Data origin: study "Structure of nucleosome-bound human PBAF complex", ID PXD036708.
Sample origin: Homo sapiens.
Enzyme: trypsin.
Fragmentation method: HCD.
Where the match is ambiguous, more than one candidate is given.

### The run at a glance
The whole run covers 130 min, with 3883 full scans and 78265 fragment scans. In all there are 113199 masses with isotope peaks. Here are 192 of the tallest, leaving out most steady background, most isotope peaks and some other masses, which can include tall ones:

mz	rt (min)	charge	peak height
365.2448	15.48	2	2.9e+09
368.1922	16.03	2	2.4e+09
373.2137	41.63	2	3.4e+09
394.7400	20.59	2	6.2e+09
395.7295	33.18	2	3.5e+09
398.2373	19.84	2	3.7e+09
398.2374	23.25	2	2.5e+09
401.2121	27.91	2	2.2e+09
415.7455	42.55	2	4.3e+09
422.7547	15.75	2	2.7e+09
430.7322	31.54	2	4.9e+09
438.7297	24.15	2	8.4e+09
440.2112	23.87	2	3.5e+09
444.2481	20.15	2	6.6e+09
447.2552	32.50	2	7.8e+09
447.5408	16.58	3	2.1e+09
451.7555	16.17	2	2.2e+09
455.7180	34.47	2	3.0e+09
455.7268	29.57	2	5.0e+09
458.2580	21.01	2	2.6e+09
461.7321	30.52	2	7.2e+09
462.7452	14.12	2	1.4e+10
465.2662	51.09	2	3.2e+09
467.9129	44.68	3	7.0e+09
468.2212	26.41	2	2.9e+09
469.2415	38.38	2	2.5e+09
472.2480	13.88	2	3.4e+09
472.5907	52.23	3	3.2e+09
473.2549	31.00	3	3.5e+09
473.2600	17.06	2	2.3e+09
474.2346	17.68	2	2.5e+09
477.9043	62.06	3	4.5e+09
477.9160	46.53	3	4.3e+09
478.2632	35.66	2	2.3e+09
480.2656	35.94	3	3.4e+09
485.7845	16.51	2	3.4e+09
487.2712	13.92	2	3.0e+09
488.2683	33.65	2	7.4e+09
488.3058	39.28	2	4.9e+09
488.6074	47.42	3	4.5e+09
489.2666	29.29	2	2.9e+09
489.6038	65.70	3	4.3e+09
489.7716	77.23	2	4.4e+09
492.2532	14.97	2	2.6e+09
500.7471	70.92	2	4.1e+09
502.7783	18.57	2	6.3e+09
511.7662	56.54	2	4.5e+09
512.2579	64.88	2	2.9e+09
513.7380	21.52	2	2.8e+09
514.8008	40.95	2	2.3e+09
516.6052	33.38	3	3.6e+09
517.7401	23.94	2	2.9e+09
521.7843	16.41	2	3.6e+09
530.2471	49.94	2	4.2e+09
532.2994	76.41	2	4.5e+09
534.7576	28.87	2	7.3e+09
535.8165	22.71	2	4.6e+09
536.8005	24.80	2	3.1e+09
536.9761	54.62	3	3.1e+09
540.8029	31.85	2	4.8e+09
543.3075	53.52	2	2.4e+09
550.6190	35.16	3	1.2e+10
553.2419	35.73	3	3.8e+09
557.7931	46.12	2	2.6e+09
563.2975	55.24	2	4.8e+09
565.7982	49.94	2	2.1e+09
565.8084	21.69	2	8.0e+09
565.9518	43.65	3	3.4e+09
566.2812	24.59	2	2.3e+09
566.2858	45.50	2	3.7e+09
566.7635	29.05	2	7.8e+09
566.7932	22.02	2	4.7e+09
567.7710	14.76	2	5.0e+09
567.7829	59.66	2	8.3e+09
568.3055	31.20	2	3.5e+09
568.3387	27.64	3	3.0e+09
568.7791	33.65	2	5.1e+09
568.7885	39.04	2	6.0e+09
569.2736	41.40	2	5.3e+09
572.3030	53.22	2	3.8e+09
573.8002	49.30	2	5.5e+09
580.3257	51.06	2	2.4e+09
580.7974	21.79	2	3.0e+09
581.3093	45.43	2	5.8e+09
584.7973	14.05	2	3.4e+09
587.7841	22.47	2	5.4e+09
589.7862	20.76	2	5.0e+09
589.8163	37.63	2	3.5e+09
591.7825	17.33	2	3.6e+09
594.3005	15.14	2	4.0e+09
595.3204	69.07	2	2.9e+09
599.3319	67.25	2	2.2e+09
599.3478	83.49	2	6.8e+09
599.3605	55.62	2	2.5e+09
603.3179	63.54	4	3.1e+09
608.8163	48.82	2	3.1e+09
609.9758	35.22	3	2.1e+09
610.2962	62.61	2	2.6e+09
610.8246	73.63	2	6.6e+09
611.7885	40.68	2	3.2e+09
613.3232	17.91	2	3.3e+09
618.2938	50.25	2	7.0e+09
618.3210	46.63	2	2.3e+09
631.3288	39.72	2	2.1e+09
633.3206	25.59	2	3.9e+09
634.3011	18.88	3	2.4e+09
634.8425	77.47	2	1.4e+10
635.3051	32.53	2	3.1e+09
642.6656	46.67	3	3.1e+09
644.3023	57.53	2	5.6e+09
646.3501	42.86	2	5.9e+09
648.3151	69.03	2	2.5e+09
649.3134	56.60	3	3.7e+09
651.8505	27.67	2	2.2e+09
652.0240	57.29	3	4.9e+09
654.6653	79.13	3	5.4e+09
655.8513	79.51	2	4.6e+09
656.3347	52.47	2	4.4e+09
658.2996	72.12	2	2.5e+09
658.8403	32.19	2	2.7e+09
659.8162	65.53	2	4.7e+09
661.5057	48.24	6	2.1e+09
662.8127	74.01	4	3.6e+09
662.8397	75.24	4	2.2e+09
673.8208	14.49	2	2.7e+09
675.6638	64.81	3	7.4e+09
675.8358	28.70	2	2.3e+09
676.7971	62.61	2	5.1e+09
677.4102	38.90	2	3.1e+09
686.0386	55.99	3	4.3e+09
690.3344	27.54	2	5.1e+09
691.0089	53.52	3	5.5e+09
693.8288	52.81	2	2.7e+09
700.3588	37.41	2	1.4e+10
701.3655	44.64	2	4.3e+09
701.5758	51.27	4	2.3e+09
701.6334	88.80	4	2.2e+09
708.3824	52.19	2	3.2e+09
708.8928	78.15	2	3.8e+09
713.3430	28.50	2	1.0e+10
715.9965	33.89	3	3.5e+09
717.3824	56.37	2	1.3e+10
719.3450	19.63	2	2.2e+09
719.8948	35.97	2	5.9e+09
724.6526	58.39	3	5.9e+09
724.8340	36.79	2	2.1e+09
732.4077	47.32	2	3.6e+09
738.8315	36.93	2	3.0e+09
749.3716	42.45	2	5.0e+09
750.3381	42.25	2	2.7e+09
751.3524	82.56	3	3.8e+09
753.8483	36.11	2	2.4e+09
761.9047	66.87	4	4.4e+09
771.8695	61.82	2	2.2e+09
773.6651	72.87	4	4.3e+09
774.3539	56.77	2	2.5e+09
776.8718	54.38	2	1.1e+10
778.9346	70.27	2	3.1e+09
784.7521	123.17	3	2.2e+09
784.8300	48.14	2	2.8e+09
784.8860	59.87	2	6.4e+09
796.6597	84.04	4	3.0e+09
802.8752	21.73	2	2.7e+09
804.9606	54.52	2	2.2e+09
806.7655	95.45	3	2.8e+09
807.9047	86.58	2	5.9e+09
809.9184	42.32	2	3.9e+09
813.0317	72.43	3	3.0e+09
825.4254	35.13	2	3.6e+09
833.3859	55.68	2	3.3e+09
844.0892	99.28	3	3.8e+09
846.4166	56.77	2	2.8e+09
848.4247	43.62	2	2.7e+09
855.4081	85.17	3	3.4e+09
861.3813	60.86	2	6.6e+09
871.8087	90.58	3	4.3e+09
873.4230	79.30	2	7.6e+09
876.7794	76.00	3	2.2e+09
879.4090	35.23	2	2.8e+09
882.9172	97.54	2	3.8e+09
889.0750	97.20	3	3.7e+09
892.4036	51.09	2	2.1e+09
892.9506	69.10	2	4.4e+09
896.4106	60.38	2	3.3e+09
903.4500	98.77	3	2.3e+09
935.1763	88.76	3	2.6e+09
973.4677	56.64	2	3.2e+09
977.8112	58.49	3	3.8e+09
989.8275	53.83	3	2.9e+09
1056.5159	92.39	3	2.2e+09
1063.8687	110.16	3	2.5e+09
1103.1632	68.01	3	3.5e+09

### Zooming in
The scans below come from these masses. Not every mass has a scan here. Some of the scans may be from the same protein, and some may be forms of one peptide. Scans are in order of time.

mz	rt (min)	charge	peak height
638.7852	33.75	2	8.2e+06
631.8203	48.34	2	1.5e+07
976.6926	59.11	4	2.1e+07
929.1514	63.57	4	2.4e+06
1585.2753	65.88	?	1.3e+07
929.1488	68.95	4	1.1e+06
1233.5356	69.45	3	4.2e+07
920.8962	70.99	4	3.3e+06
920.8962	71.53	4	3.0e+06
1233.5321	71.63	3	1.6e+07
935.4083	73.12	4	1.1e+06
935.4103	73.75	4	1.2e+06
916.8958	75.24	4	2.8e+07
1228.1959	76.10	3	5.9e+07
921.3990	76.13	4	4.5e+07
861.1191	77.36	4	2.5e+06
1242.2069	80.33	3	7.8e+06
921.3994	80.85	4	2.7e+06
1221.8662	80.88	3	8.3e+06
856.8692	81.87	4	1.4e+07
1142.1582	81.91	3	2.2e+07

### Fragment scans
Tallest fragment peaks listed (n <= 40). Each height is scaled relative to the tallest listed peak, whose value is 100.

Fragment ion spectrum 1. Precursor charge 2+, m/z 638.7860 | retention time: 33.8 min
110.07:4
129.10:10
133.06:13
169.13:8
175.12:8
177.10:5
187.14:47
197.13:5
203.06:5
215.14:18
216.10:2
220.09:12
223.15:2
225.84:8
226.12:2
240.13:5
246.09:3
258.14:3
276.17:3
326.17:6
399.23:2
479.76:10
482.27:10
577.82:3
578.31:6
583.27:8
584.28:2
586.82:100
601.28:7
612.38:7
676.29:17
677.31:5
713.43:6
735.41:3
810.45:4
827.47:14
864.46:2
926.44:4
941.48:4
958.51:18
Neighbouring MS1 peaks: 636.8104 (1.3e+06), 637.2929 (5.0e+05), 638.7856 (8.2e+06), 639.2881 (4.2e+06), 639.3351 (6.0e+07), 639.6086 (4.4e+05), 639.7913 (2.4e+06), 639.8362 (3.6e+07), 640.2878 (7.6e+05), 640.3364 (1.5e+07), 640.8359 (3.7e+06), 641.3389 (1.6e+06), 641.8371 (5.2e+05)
Explained peaks:
- 133.06: y1
- 220.09: y2
- 676.29: y6
- 258.14: b2
- 601.28: b5
- 926.44: b8
- 203.06: y2-NH3
- 240.13: b2-H2O
- 583.27: b5-H2O
Candidate: EKEDVPVEMSN [confident, 99%]
From: Protein polybromo-1 (PBRM1, Q86U86)

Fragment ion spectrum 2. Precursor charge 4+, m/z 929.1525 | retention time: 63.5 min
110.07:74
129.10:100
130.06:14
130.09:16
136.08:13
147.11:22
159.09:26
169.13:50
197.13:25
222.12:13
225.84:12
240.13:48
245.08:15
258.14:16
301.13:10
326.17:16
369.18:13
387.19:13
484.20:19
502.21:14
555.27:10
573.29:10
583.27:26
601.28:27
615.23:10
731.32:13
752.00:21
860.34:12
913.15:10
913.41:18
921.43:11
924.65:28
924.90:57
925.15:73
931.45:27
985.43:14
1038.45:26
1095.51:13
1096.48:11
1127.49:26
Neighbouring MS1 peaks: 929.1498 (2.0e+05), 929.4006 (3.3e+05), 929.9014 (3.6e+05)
Explained peaks:
- 147.11: y1
- 985.43: y7
- 1127.49: y17(2+)
- 752.00: y17(3+)
- 1038.45: y25(3+)
- 258.14: b2
- 387.19: b3
- 502.21: b4
- 601.28: b5
- 129.10: y1-H2O
- 130.09: y1-NH3
- 240.13: b2-H2O
- 369.18: b3-H2O
- 484.20: b4-H2O
- 583.27: b5-H2O
- 573.29: a5
- 913.15: precursor-CH4SO(4+)
- 924.65: precursor-H2O(4+)
- 924.90: precursor-NH3(4+)
- 169.13: VP-CO internal
- 197.13: VP internal
- 245.08: ED internal
- 301.13: HY internal
- 326.17: PVE internal
- 110.07: immonium H
- 136.08: immonium Y
- 159.09: immonium W
- 913.41: precursor-CH4SO(4+) isotope
- 925.15: precursor-NH3(4+) isotope
Candidate: EKEDVPVEM[Oxidation]SNGEPGC[Carbamidomethyl]HYFEQLHYNDM[Oxidation]WLK [possible, 60%]
From: Protein polybromo-1 (PBRM1, Q86U86), if the peptide is right

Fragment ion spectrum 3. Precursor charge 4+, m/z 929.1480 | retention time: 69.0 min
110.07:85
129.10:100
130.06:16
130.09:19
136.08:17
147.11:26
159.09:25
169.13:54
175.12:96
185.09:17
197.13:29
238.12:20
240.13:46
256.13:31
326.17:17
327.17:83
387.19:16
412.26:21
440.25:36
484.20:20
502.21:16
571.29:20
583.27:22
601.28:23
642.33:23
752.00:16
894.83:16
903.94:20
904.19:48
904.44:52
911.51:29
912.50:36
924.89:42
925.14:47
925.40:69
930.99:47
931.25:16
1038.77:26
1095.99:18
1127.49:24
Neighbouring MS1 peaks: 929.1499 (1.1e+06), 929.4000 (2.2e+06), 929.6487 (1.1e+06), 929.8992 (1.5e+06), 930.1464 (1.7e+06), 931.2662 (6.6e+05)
Explained peaks:
- 147.11: y1
- 1127.49: y17(2+)
- 752.00: y17(3+)
- 502.21: b4
- 601.28: b5
- 129.10: y1-H2O
- 130.09: y1-NH3
- 240.13: b2-H2O
- 185.09: b3-H2O(2+)
- 484.20: b4-H2O
- 583.27: b5-H2O
- 924.89: precursor-NH3(4+)
- 326.17: PVE internal
- 110.07: immonium H
- 136.08: immonium Y
- 159.09: immonium W
- 925.14: precursor-NH3(4+) isotope
- 925.40: precursor-NH3(4+) 2nd isotope
Candidate: EKEDVPVEM[Oxidation]SNGEPGC[Carbamidomethyl]HYFEQLHYNDM[Oxidation]WLK [possible, 60%]
From: Protein polybromo-1 (PBRM1, Q86U86), if the peptide is right

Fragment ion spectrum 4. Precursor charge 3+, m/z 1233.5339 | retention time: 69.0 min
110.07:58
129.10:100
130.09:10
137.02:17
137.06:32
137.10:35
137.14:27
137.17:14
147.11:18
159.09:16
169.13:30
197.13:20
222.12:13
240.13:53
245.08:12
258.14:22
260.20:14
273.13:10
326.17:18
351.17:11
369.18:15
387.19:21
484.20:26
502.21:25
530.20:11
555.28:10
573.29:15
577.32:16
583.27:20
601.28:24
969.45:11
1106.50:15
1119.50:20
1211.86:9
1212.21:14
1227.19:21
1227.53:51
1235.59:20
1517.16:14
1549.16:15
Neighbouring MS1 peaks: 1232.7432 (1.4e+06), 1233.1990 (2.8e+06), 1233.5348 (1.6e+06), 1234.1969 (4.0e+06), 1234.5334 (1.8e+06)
Explained peaks:
- 147.11: y1
- 260.20: y2
- 577.32: y4
- 969.45: y7
- 1106.50: y8
- 1119.50: y17(2+)
- 1549.16: y25(2+)
- 258.14: b2
- 387.19: b3
- 502.21: b4
- 601.28: b5
- 129.10: y1-H2O
- 130.09: y1-NH3
- 1517.16: y25-CH4SO(2+)
- 240.13: b2-H2O
- 369.18: b3-H2O
- 484.20: b4-H2O
- 583.27: b5-H2O
- 573.29: a5
- 1227.19: precursor-H2O(3+)
- 1227.53: precursor-NH3(3+)
- 169.13: VP-CO internal
- 197.13: VP internal
- 245.08: ED internal
- 326.17: PVE internal
- 530.20: HYND internal
- 110.07: immonium H
- 159.09: immonium W
Candidate: EKEDVPVEM[Oxidation]SNGEPGC[Carbamidomethyl]HYFEQLHYNDMWLK picked at isotope +1 [probable, 90%]
From: Protein polybromo-1 (PBRM1, Q86U86)

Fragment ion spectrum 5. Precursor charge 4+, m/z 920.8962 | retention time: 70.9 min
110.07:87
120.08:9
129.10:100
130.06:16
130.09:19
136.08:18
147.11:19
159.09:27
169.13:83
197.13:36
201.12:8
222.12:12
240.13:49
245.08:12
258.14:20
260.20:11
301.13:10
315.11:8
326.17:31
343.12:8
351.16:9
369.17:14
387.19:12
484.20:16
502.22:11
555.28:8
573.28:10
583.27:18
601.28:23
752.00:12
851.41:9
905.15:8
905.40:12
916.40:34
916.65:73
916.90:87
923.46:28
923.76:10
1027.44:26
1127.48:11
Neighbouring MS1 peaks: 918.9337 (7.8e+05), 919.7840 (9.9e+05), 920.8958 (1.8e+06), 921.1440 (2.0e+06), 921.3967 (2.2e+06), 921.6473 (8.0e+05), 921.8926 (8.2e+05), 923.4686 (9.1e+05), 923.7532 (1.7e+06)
Explained peaks:
- 147.11: y1
- 260.20: y2
- 1127.48: y17(2+)
- 752.00: y17(3+)
- 1027.44: y25(3+)
- 258.14: b2
- 387.19: b3
- 502.22: b4
- 601.28: b5
- 129.10: y1-H2O
- 130.09: y1-NH3
- 240.13: b2-H2O
- 369.17: b3-H2O
- 484.20: b4-H2O
- 583.27: b5-H2O
- 573.28: a5
- 916.40: precursor-H2O(4+)
- 916.65: precursor-NH3(4+)
- 169.13: VP-CO internal
- 197.13: VP internal
- 245.08: ED internal
- 301.13: HY internal
- 326.17: PVE internal
- 110.07: immonium H
- 120.08: immonium F
- 136.08: immonium Y
- 159.09: immonium W
- 916.90: precursor-NH3(4+) isotope
Candidate: EKEDVPVEMSN[Ammonia-loss]GEPGC[Carbamidomethyl]HYFEQLHYNDM[Oxidation]WLK [unlikely, 20%] / EKEDVPVEMSNGEPGC[Carbamidomethyl]HYFEQLHYN[Ammonia-loss]DM[Oxidation]WLK [unlikely, 5%]
The peaks do not settle the modification site.
From: Protein polybromo-1 (PBRM1, Q86U86), if the peptide is right

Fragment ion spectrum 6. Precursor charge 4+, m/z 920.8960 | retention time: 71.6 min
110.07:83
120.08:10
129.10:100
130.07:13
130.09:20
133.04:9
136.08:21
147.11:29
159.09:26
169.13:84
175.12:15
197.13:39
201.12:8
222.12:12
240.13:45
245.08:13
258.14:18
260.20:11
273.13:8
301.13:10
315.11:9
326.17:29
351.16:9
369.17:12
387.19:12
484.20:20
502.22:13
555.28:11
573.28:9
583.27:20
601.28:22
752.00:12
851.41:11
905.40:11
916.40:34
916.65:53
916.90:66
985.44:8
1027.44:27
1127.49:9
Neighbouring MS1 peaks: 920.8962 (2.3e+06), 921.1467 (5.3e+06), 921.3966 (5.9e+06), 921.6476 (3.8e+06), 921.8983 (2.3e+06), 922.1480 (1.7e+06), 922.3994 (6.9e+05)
Explained peaks:
- 147.11: y1
- 260.20: y2
- 985.44: y7
- 1127.49: y17(2+)
- 752.00: y17(3+)
- 1027.44: y25(3+)
- 258.14: b2
- 387.19: b3
- 502.22: b4
- 601.28: b5
- 129.10: y1-H2O
- 130.09: y1-NH3
- 240.13: b2-H2O
- 369.17: b3-H2O
- 484.20: b4-H2O
- 583.27: b5-H2O
- 573.28: a5
- 916.40: precursor-H2O(4+)
- 916.65: precursor-NH3(4+)
- 169.13: VP-CO internal
- 197.13: VP internal
- 245.08: ED internal
- 273.13: HY-CO internal
- 301.13: HY internal
- 315.11: PGC[Carbamidomethyl] internal
- 326.17: PVE internal
- 110.07: immonium H
- 120.08: immonium F
- 133.04: immonium C(cam)
- 136.08: immonium Y
- 159.09: immonium W
- 916.90: precursor-NH3(4+) isotope
Candidate: EKEDVPVEMSN[Ammonia-loss]GEPGC[Carbamidomethyl]HYFEQLHYNDM[Oxidation]WLK [unlikely, 35%]
From: Protein polybromo-1 (PBRM1, Q86U86), if the peptide is right

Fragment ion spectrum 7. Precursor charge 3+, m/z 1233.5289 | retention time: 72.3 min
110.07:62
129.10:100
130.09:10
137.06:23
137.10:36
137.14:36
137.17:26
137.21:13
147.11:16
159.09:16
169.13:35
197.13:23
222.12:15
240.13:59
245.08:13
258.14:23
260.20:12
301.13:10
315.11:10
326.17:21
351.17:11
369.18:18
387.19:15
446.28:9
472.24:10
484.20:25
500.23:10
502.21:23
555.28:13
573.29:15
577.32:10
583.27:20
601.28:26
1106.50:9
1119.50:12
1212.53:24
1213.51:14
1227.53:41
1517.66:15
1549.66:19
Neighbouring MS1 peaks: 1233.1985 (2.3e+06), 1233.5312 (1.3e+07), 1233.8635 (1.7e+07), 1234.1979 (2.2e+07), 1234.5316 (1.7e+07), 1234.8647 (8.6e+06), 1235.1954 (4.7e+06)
Explained peaks:
- 147.11: y1
- 260.20: y2
- 446.28: y3
- 577.32: y4
- 1106.50: y8
- 1119.50: y17(2+)
- 1212.53: y19(2+)
- 1549.66: y25(2+)
- 258.14: b2
- 387.19: b3
- 502.21: b4
- 601.28: b5
- 129.10: y1-H2O
- 130.09: y1-NH3
- 1517.66: y25-CH4SO(2+)
- 240.13: b2-H2O
- 369.18: b3-H2O
- 484.20: b4-H2O
- 583.27: b5-H2O
- 573.29: a5
- 1227.53: precursor-H2O(3+)
- 169.13: VP-CO internal
- 197.13: VP internal
- 245.08: ED internal
- 301.13: HY internal
- 315.11: PGC[Carbamidomethyl] internal
- 326.17: PVE internal
- 472.24: KEDV internal
- 110.07: immonium H
- 159.09: immonium W
Candidate: EKEDVPVEM[Oxidation]SN[Deamidated]GEPGC[Carbamidomethyl]HYFEQLHYNDMWLK [probable, 85%]
From: Protein polybromo-1 (PBRM1, Q86U86)

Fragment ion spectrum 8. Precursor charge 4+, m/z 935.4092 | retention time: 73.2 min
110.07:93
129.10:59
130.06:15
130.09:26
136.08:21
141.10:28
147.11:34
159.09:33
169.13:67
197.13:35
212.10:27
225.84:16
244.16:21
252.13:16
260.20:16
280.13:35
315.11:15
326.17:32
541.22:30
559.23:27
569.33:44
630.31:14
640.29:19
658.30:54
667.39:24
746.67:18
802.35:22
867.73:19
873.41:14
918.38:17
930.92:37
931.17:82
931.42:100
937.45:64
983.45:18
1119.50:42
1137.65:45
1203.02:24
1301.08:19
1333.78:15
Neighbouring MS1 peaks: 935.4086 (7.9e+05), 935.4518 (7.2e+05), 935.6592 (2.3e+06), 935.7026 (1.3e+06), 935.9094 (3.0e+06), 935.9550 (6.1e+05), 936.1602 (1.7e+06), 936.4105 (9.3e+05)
Explained peaks:
- 147.11: y1
- 260.20: y2
- 1119.50: y17(2+)
- 746.67: y17(3+)
- 559.23: b4
- 658.30: b5
- 129.10: y1-H2O
- 130.09: y1-NH3
- 541.22: b4-H2O
- 640.29: b5-H2O
- 630.31: a5
- 169.13: VP-CO internal
- 197.13: VP internal
- 315.11: PGC[Carbamidomethyl] internal
- 326.17: PVE internal
- 110.07: immonium H
- 136.08: immonium Y
- 159.09: immonium W
Candidate: EK[Carbamidomethyl]EDVPVEMSNGEPGC[Carbamidomethyl]HYFEQLHYNDMWLK [unlikely, 20%] / E[Carbamidomethyl]KEDVPVEMSNGEPGC[Carbamidomethyl]HYFEQLHYNDMWLK [unlikely, 5%] / EKE[Carbamidomethyl]DVPVEMSNGEPGC[Carbamidomethyl]HYFEQLHYNDMWLK [unlikely, 5%] / [Carbamidomethyl]-EKEDVPVEMSNGEPGC[Carbamidomethyl]HYFEQLHYNDMWLK [unlikely, 5%]
The peaks do not settle the modification site.
From: Protein polybromo-1 (PBRM1, Q86U86), if the peptide is right

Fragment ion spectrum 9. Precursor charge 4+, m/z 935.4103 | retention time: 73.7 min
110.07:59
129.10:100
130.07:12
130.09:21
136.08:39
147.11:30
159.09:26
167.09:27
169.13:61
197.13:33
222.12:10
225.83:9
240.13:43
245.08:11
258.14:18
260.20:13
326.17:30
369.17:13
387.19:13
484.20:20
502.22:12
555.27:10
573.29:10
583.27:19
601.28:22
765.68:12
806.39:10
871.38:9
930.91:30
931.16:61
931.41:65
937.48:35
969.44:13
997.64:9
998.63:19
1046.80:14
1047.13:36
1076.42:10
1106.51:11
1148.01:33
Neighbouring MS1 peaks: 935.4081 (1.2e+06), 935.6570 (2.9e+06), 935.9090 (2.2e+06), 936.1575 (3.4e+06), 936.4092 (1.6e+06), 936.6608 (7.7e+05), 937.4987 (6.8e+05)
Explained peaks:
- 147.11: y1
- 260.20: y2
- 806.39: y6
- 969.44: y7
- 1106.51: y8
- 1148.01: y17(2+)
- 765.68: y17(3+)
- 1046.80: y25(3+)
- 258.14: b2
- 387.19: b3
- 502.22: b4
- 601.28: b5
- 129.10: y1-H2O
- 130.09: y1-NH3
- 240.13: b2-H2O
- 369.17: b3-H2O
- 484.20: b4-H2O
- 583.27: b5-H2O
- 573.29: a5
- 930.91: precursor-H2O(4+)
- 931.16: precursor-NH3(4+)
- 169.13: VP-CO internal
- 197.13: VP internal
- 245.08: ED internal
- 326.17: PVE internal
- 110.07: immonium H
- 136.08: immonium Y
- 159.09: immonium W
- 931.41: precursor-NH3(4+) isotope
- 1047.13: y25(3+) isotope
Candidate: EKEDVPVEMSNGEPGC[Carbamidomethyl]H[Carbamidomethyl]YFEQLHYNDMWLK [unlikely, 25%] / EKEDVPVEMSNGEPGC[Carbamidomethyl]HYFE[Carbamidomethyl]QLHYNDMWLK [unlikely, 10%]
The peaks do not settle the modification site.
From: Protein polybromo-1 (PBRM1, Q86U86), if the peptide is right

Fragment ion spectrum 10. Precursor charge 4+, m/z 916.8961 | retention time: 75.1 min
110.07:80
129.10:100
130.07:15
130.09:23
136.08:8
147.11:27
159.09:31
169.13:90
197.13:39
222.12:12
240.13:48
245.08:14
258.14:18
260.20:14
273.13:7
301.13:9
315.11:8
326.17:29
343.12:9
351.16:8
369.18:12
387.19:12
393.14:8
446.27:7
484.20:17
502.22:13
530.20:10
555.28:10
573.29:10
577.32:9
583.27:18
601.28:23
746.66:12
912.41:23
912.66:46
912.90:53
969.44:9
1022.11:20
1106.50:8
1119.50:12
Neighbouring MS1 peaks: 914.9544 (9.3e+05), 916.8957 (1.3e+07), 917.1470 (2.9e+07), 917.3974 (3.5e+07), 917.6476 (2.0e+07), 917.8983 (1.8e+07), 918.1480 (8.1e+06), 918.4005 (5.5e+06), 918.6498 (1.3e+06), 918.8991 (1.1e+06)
Explained peaks:
- 147.11: y1
- 260.20: y2
- 446.27: y3
- 577.32: y4
- 969.44: y7
- 1106.50: y8
- 1119.50: y17(2+)
- 746.66: y17(3+)
- 1022.11: y25(3+)
- 258.14: b2
- 387.19: b3
- 601.28: b5
- 129.10: y1-H2O
- 130.09: y1-NH3
- 240.13: b2-H2O
- 369.18: b3-H2O
- 484.20: b4-H2O
- 583.27: b5-H2O
- 573.29: a5
- 169.13: VP-CO internal
- 197.13: VP internal
- 245.08: ED internal
- 273.13: HY-CO internal
- 301.13: HY internal
- 315.11: PGC[Carbamidomethyl] internal
- 326.17: PVE internal
- 393.14: YND internal
- 530.20: HYND internal
- 110.07: immonium H
- 136.08: immonium Y
- 159.09: immonium W
Candidate: EKEDVPVEMSN[Ammonia-loss]GEPGC[Carbamidomethyl]HYFEQLHYNDMWLK [unlikely, 35%]
From: Protein polybromo-1 (PBRM1, Q86U86), if the peptide is right

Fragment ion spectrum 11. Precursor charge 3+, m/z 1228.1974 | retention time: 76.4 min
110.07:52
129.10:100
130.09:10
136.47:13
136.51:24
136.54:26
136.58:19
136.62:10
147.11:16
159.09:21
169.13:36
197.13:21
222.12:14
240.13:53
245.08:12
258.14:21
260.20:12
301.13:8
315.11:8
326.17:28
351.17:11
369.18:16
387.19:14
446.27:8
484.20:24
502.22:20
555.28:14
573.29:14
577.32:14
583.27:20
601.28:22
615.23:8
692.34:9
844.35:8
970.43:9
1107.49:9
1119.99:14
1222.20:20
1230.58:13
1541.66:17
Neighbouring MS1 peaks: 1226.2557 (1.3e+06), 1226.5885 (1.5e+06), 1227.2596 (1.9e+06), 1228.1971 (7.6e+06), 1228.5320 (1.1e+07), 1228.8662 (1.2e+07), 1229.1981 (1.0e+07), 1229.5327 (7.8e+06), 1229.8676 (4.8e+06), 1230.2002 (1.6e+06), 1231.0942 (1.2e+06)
Against scan 7, this peptide measures about 15.99 Da lighter. Shared peaks include scan 7's b2, b3, b4, b5, y1, y2, y3 and y4.
Explained peaks:
- 147.11: y1
- 260.20: y2
- 446.27: y3
- 577.32: y4
- 692.34: y5
- 970.43: y7
- 1107.49: y8
- 1119.99: y17(2+)
- 258.14: b2
- 387.19: b3
- 502.22: b4
- 601.28: b5
- 129.10: y1-H2O
- 130.09: y1-NH3
- 240.13: b2-H2O
- 369.18: b3-H2O
- 484.20: b4-H2O
- 583.27: b5-H2O
- 573.29: a5
- 1222.20: precursor-H2O(3+)
- 169.13: VP-CO internal
- 197.13: VP internal
- 245.08: ED internal
- 301.13: HY internal
- 315.11: PGC[Carbamidomethyl] internal
- 326.17: PVE internal
- 615.23: PGC[Carbamidomethyl]HY internal
- 110.07: immonium H
- 159.09: immonium W
Candidate: EKEDVPVEMSNGEPGC[Carbamidomethyl]HYFEQLHYN[Deamidated]DMWLK [probable, 85%]
From: Protein polybromo-1 (PBRM1, Q86U86)

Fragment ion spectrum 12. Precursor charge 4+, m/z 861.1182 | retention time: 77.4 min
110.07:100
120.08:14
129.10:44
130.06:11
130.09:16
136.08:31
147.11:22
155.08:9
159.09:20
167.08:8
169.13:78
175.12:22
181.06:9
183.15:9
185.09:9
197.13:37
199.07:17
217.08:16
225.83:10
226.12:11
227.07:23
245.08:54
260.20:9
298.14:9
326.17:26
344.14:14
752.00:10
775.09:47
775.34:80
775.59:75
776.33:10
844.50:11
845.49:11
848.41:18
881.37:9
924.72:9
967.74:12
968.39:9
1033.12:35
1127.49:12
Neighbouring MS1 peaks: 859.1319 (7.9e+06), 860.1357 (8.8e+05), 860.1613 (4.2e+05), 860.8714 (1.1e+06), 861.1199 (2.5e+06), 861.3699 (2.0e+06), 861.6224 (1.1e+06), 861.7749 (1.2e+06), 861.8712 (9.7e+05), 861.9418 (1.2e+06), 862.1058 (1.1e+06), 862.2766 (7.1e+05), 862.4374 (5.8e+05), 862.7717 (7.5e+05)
Explained peaks:
- 147.11: y1
- 260.20: y2
- 1127.49: y17(2+)
- 752.00: y17(3+)
- 924.72: y22(3+)
- 967.74: y23(3+)
- 1033.12: y25(3+)
- 775.09: y25(4+)
- 245.08: b2
- 344.14: b3
- 129.10: y1-H2O
- 130.09: y1-NH3
- 227.07: b2-H2O
- 217.08: a2
- 155.08: PG internal
- 169.13: VP-CO internal
- 197.13: VP internal
- 326.17: PVE internal
- 110.07: immonium H
- 120.08: immonium F
- 136.08: immonium Y
- 159.09: immonium W
- 775.34: y25(4+) isotope
- 775.59: y25(4+) 2nd isotope
Candidate: EDVPVEMSNGEPGC[Carbamidomethyl]HYFEQLHYNDM[Oxidation]WLK picked at isotope +1 [likely, 70%] / EDVPVEMSNGEP[Oxidation]GC[Carbamidomethyl]HYFEQLHYNDMWLK picked at isotope +1 [unlikely, 5%] / EDVPVEMSN[Deamidated]GEPGC[Carbamidomethyl]HYFEQLHYNDM[Oxidation]WLK [unlikely, 5%]
From: Protein polybromo-1 (PBRM1, Q86U86)

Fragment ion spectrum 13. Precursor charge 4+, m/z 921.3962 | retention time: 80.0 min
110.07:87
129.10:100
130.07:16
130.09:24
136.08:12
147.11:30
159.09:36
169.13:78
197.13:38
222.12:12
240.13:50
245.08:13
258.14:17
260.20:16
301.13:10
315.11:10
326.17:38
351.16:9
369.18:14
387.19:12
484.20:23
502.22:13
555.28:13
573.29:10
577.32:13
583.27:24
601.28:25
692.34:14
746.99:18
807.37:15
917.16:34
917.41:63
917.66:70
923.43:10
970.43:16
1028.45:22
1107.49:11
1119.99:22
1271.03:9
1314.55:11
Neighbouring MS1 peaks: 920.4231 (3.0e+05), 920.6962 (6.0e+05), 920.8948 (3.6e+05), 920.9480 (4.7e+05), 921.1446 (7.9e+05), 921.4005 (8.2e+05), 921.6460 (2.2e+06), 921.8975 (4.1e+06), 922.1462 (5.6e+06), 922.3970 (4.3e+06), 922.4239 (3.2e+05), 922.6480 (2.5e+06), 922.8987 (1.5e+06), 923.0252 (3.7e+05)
The same neutral mass as scan 11, in a different charge state, but 4 min later. Recurring here: scan 11's b5, y1, y2, y4, y5, y7, y8 and y17(2+).
Explained peaks:
- 147.11: y1
- 260.20: y2
- 577.32: y4
- 692.34: y5
- 807.37: y6
- 970.43: y7
- 1107.49: y8
- 1119.99: y17(2+)
- 746.99: y17(3+)
- 258.14: b2
- 387.19: b3
- 502.22: b4
- 601.28: b5
- 129.10: y1-H2O
- 130.09: y1-NH3
- 240.13: b2-H2O
- 369.18: b3-H2O
- 484.20: b4-H2O
- 583.27: b5-H2O
- 573.29: a5
- 169.13: VP-CO internal
- 197.13: VP internal
- 245.08: ED internal
- 301.13: HY internal
- 315.11: PGC[Carbamidomethyl] internal
- 326.17: PVE internal
- 110.07: immonium H
- 136.08: immonium Y
- 159.09: immonium W
Candidate: EKEDVPVEMSNGEPGC[Carbamidomethyl]HYFEQLHYN[Deamidated]DMWLK [probable, 90%]
From: Protein polybromo-1 (PBRM1, Q86U86)

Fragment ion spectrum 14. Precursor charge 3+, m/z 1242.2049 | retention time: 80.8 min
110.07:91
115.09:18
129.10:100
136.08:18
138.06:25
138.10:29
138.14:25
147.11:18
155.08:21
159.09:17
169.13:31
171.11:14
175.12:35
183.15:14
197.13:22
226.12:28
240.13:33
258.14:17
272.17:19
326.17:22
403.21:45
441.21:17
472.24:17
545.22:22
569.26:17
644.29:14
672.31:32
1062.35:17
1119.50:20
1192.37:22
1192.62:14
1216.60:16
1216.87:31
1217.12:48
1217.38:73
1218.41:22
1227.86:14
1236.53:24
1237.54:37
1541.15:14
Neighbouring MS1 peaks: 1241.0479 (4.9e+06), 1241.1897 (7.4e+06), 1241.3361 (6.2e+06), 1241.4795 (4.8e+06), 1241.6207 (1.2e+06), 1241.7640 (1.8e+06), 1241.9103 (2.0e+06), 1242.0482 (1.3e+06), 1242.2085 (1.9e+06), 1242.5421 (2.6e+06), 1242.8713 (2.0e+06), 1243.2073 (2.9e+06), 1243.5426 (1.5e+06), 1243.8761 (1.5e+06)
Explained peaks: no ion series assigned
Candidate: unidentified

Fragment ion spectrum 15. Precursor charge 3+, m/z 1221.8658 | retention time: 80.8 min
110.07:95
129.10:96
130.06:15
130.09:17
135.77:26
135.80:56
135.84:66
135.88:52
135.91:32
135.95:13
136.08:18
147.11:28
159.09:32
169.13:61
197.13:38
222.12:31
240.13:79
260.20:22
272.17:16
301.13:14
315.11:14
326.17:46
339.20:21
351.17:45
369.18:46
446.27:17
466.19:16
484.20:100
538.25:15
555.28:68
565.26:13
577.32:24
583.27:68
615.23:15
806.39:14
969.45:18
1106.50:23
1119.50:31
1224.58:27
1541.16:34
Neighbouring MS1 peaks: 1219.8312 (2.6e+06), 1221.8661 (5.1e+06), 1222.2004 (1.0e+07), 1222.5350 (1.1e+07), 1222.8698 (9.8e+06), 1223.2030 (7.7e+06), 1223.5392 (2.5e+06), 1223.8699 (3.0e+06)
Explained peaks:
- 147.11: y1
- 260.20: y2
- 446.27: y3
- 577.32: y4
- 806.39: y6
- 969.45: y7
- 1106.50: y8
- 1119.50: y17(2+)
- 1541.16: y25(2+)
- 240.13: b2
- 369.18: b3
- 484.20: b4
- 583.27: b5
- 129.10: y1-H2O
- 130.09: y1-NH3
- 222.12: b2-H2O
- 351.17: b3-H2O
- 466.19: b4-H2O
- 565.26: b5-H2O
- 555.28: a5
- 169.13: VP-CO internal
- 197.13: VP internal
- 301.13: HY internal
- 315.11: PGC[Carbamidomethyl] internal
- 326.17: PVE internal
- 615.23: PGC[Carbamidomethyl]HY internal
- 110.07: immonium H
- 136.08: immonium Y
- 159.09: immonium W
Candidate: [Glu->pyro-Glu]-EKEDVPVEMSNGEPGC[Carbamidomethyl]HYFEQLHYNDMWLK [unlikely, 35%]
From: Protein polybromo-1 (PBRM1, Q86U86), if the peptide is right

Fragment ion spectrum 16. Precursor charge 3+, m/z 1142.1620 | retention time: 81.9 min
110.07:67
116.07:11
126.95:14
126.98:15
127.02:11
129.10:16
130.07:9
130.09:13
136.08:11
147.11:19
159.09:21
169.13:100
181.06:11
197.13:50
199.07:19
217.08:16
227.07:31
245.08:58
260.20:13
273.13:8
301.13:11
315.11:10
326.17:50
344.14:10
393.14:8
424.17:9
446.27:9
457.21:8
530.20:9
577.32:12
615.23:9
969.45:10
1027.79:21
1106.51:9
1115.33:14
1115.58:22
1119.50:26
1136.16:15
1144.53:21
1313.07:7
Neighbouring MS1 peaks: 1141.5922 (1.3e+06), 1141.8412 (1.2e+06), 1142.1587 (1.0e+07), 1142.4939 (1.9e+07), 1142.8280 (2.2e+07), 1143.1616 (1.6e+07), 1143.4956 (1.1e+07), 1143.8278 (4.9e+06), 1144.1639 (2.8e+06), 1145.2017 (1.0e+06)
Relative to scan 13, the neutral mass is about 258.09 Da lighter. The peaks in common include scan 13's y1, y2 and y4.
Explained peaks:
- 147.11: y1
- 260.20: y2
- 446.27: y3
- 577.32: y4
- 969.45: y7
- 1106.51: y8
- 1119.50: y17(2+)
- 1313.07: y21(2+)
- 1027.79: y25(3+)
- 245.08: b2
- 344.14: b3
- 129.10: y1-H2O
- 130.09: y1-NH3
- 227.07: b2-H2O
- 217.08: a2
- 1136.16: precursor-H2O(3+)
- 169.13: VP-CO internal
- 197.13: VP internal
- 273.13: HY-CO internal
- 301.13: HY internal
- 315.11: PGC[Carbamidomethyl] internal
- 326.17: PVE internal
- 393.14: YND internal
- 457.21: PVEM internal
- 530.20: HYND internal
- 615.23: PGC[Carbamidomethyl]HY internal
- 110.07: immonium H
- 136.08: immonium Y
- 159.09: immonium W
Candidate: EDVPVEMSNGEPGC[Carbamidomethyl]HYFEQLHYNDMWLK [probable, 90%]
From: Protein polybromo-1 (PBRM1, Q86U86)

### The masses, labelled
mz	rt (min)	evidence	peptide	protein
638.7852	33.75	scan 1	EKEDVPVEMSN	PBRM1
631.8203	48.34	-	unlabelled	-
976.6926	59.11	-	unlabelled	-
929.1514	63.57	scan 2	EKEDVPVEM[Oxidation]SNGEPGC[Carbamidomethyl]HYFEQLHYNDM[Oxidation]WLK (uncertain)	PBRM1, if the peptide is right
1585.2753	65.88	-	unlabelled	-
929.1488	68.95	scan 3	EKEDVPVEM[Oxidation]SNGEPGC[Carbamidomethyl]HYFEQLHYNDM[Oxidation]WLK (uncertain)	PBRM1, if the peptide is right
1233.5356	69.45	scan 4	EKEDVPVEM[Oxidation]SNGEPGC[Carbamidomethyl]HYFEQLHYNDMWLK picked at isotope +1	PBRM1
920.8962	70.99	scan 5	EKEDVPVEMSN[Ammonia-loss]GEPGC[Carbamidomethyl]HYFEQLHYNDM[Oxidation]WLK (only a guess)	PBRM1, if the peptide is right
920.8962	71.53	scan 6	EKEDVPVEMSN[Ammonia-loss]GEPGC[Carbamidomethyl]HYFEQLHYNDM[Oxidation]WLK (only a guess)	PBRM1, if the peptide is right
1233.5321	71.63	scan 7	EKEDVPVEM[Oxidation]SN[Deamidated]GEPGC[Carbamidomethyl]HYFEQLHYNDMWLK	PBRM1
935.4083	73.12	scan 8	EK[Carbamidomethyl]EDVPVEMSNGEPGC[Carbamidomethyl]HYFEQLHYNDMWLK (only a guess)	PBRM1, if the peptide is right
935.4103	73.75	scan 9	EKEDVPVEMSNGEPGC[Carbamidomethyl]H[Carbamidomethyl]YFEQLHYNDMWLK (only a guess)	PBRM1, if the peptide is right
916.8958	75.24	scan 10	EKEDVPVEMSN[Ammonia-loss]GEPGC[Carbamidomethyl]HYFEQLHYNDMWLK (only a guess)	PBRM1, if the peptide is right
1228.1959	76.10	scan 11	EKEDVPVEMSNGEPGC[Carbamidomethyl]HYFEQLHYN[Deamidated]DMWLK	PBRM1
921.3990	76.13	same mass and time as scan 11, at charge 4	EKEDVPVEMSNGEPGC[Carbamidomethyl]HYFEQLHYN[Deamidated]DMWLK	PBRM1
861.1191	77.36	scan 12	EDVPVEMSNGEPGC[Carbamidomethyl]HYFEQLHYNDM[Oxidation]WLK picked at isotope +1 (modification uncertain)	PBRM1
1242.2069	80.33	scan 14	unlabelled	-
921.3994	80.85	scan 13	EKEDVPVEMSNGEPGC[Carbamidomethyl]HYFEQLHYN[Deamidated]DMWLK	PBRM1
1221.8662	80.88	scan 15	[Glu->pyro-Glu]-EKEDVPVEMSNGEPGC[Carbamidomethyl]HYFEQLHYNDMWLK (only a guess)	PBRM1, if the peptide is right
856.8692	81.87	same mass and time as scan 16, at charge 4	EDVPVEMSNGEPGC[Carbamidomethyl]HYFEQLHYNDMWLK	PBRM1
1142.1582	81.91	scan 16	EDVPVEMSNGEPGC[Carbamidomethyl]HYFEQLHYNDMWLK	PBRM1

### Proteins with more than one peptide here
- Scans 1, 4, 7, 11, 12, 13 and 16: 3 peptides of Protein polybromo-1 (PBRM1, Q86U86). These scans cover residues 1130-1159 of its 1689 residues. Scans 2, 3, 5, 6, 8, 9, 10 and 15 may belong here too.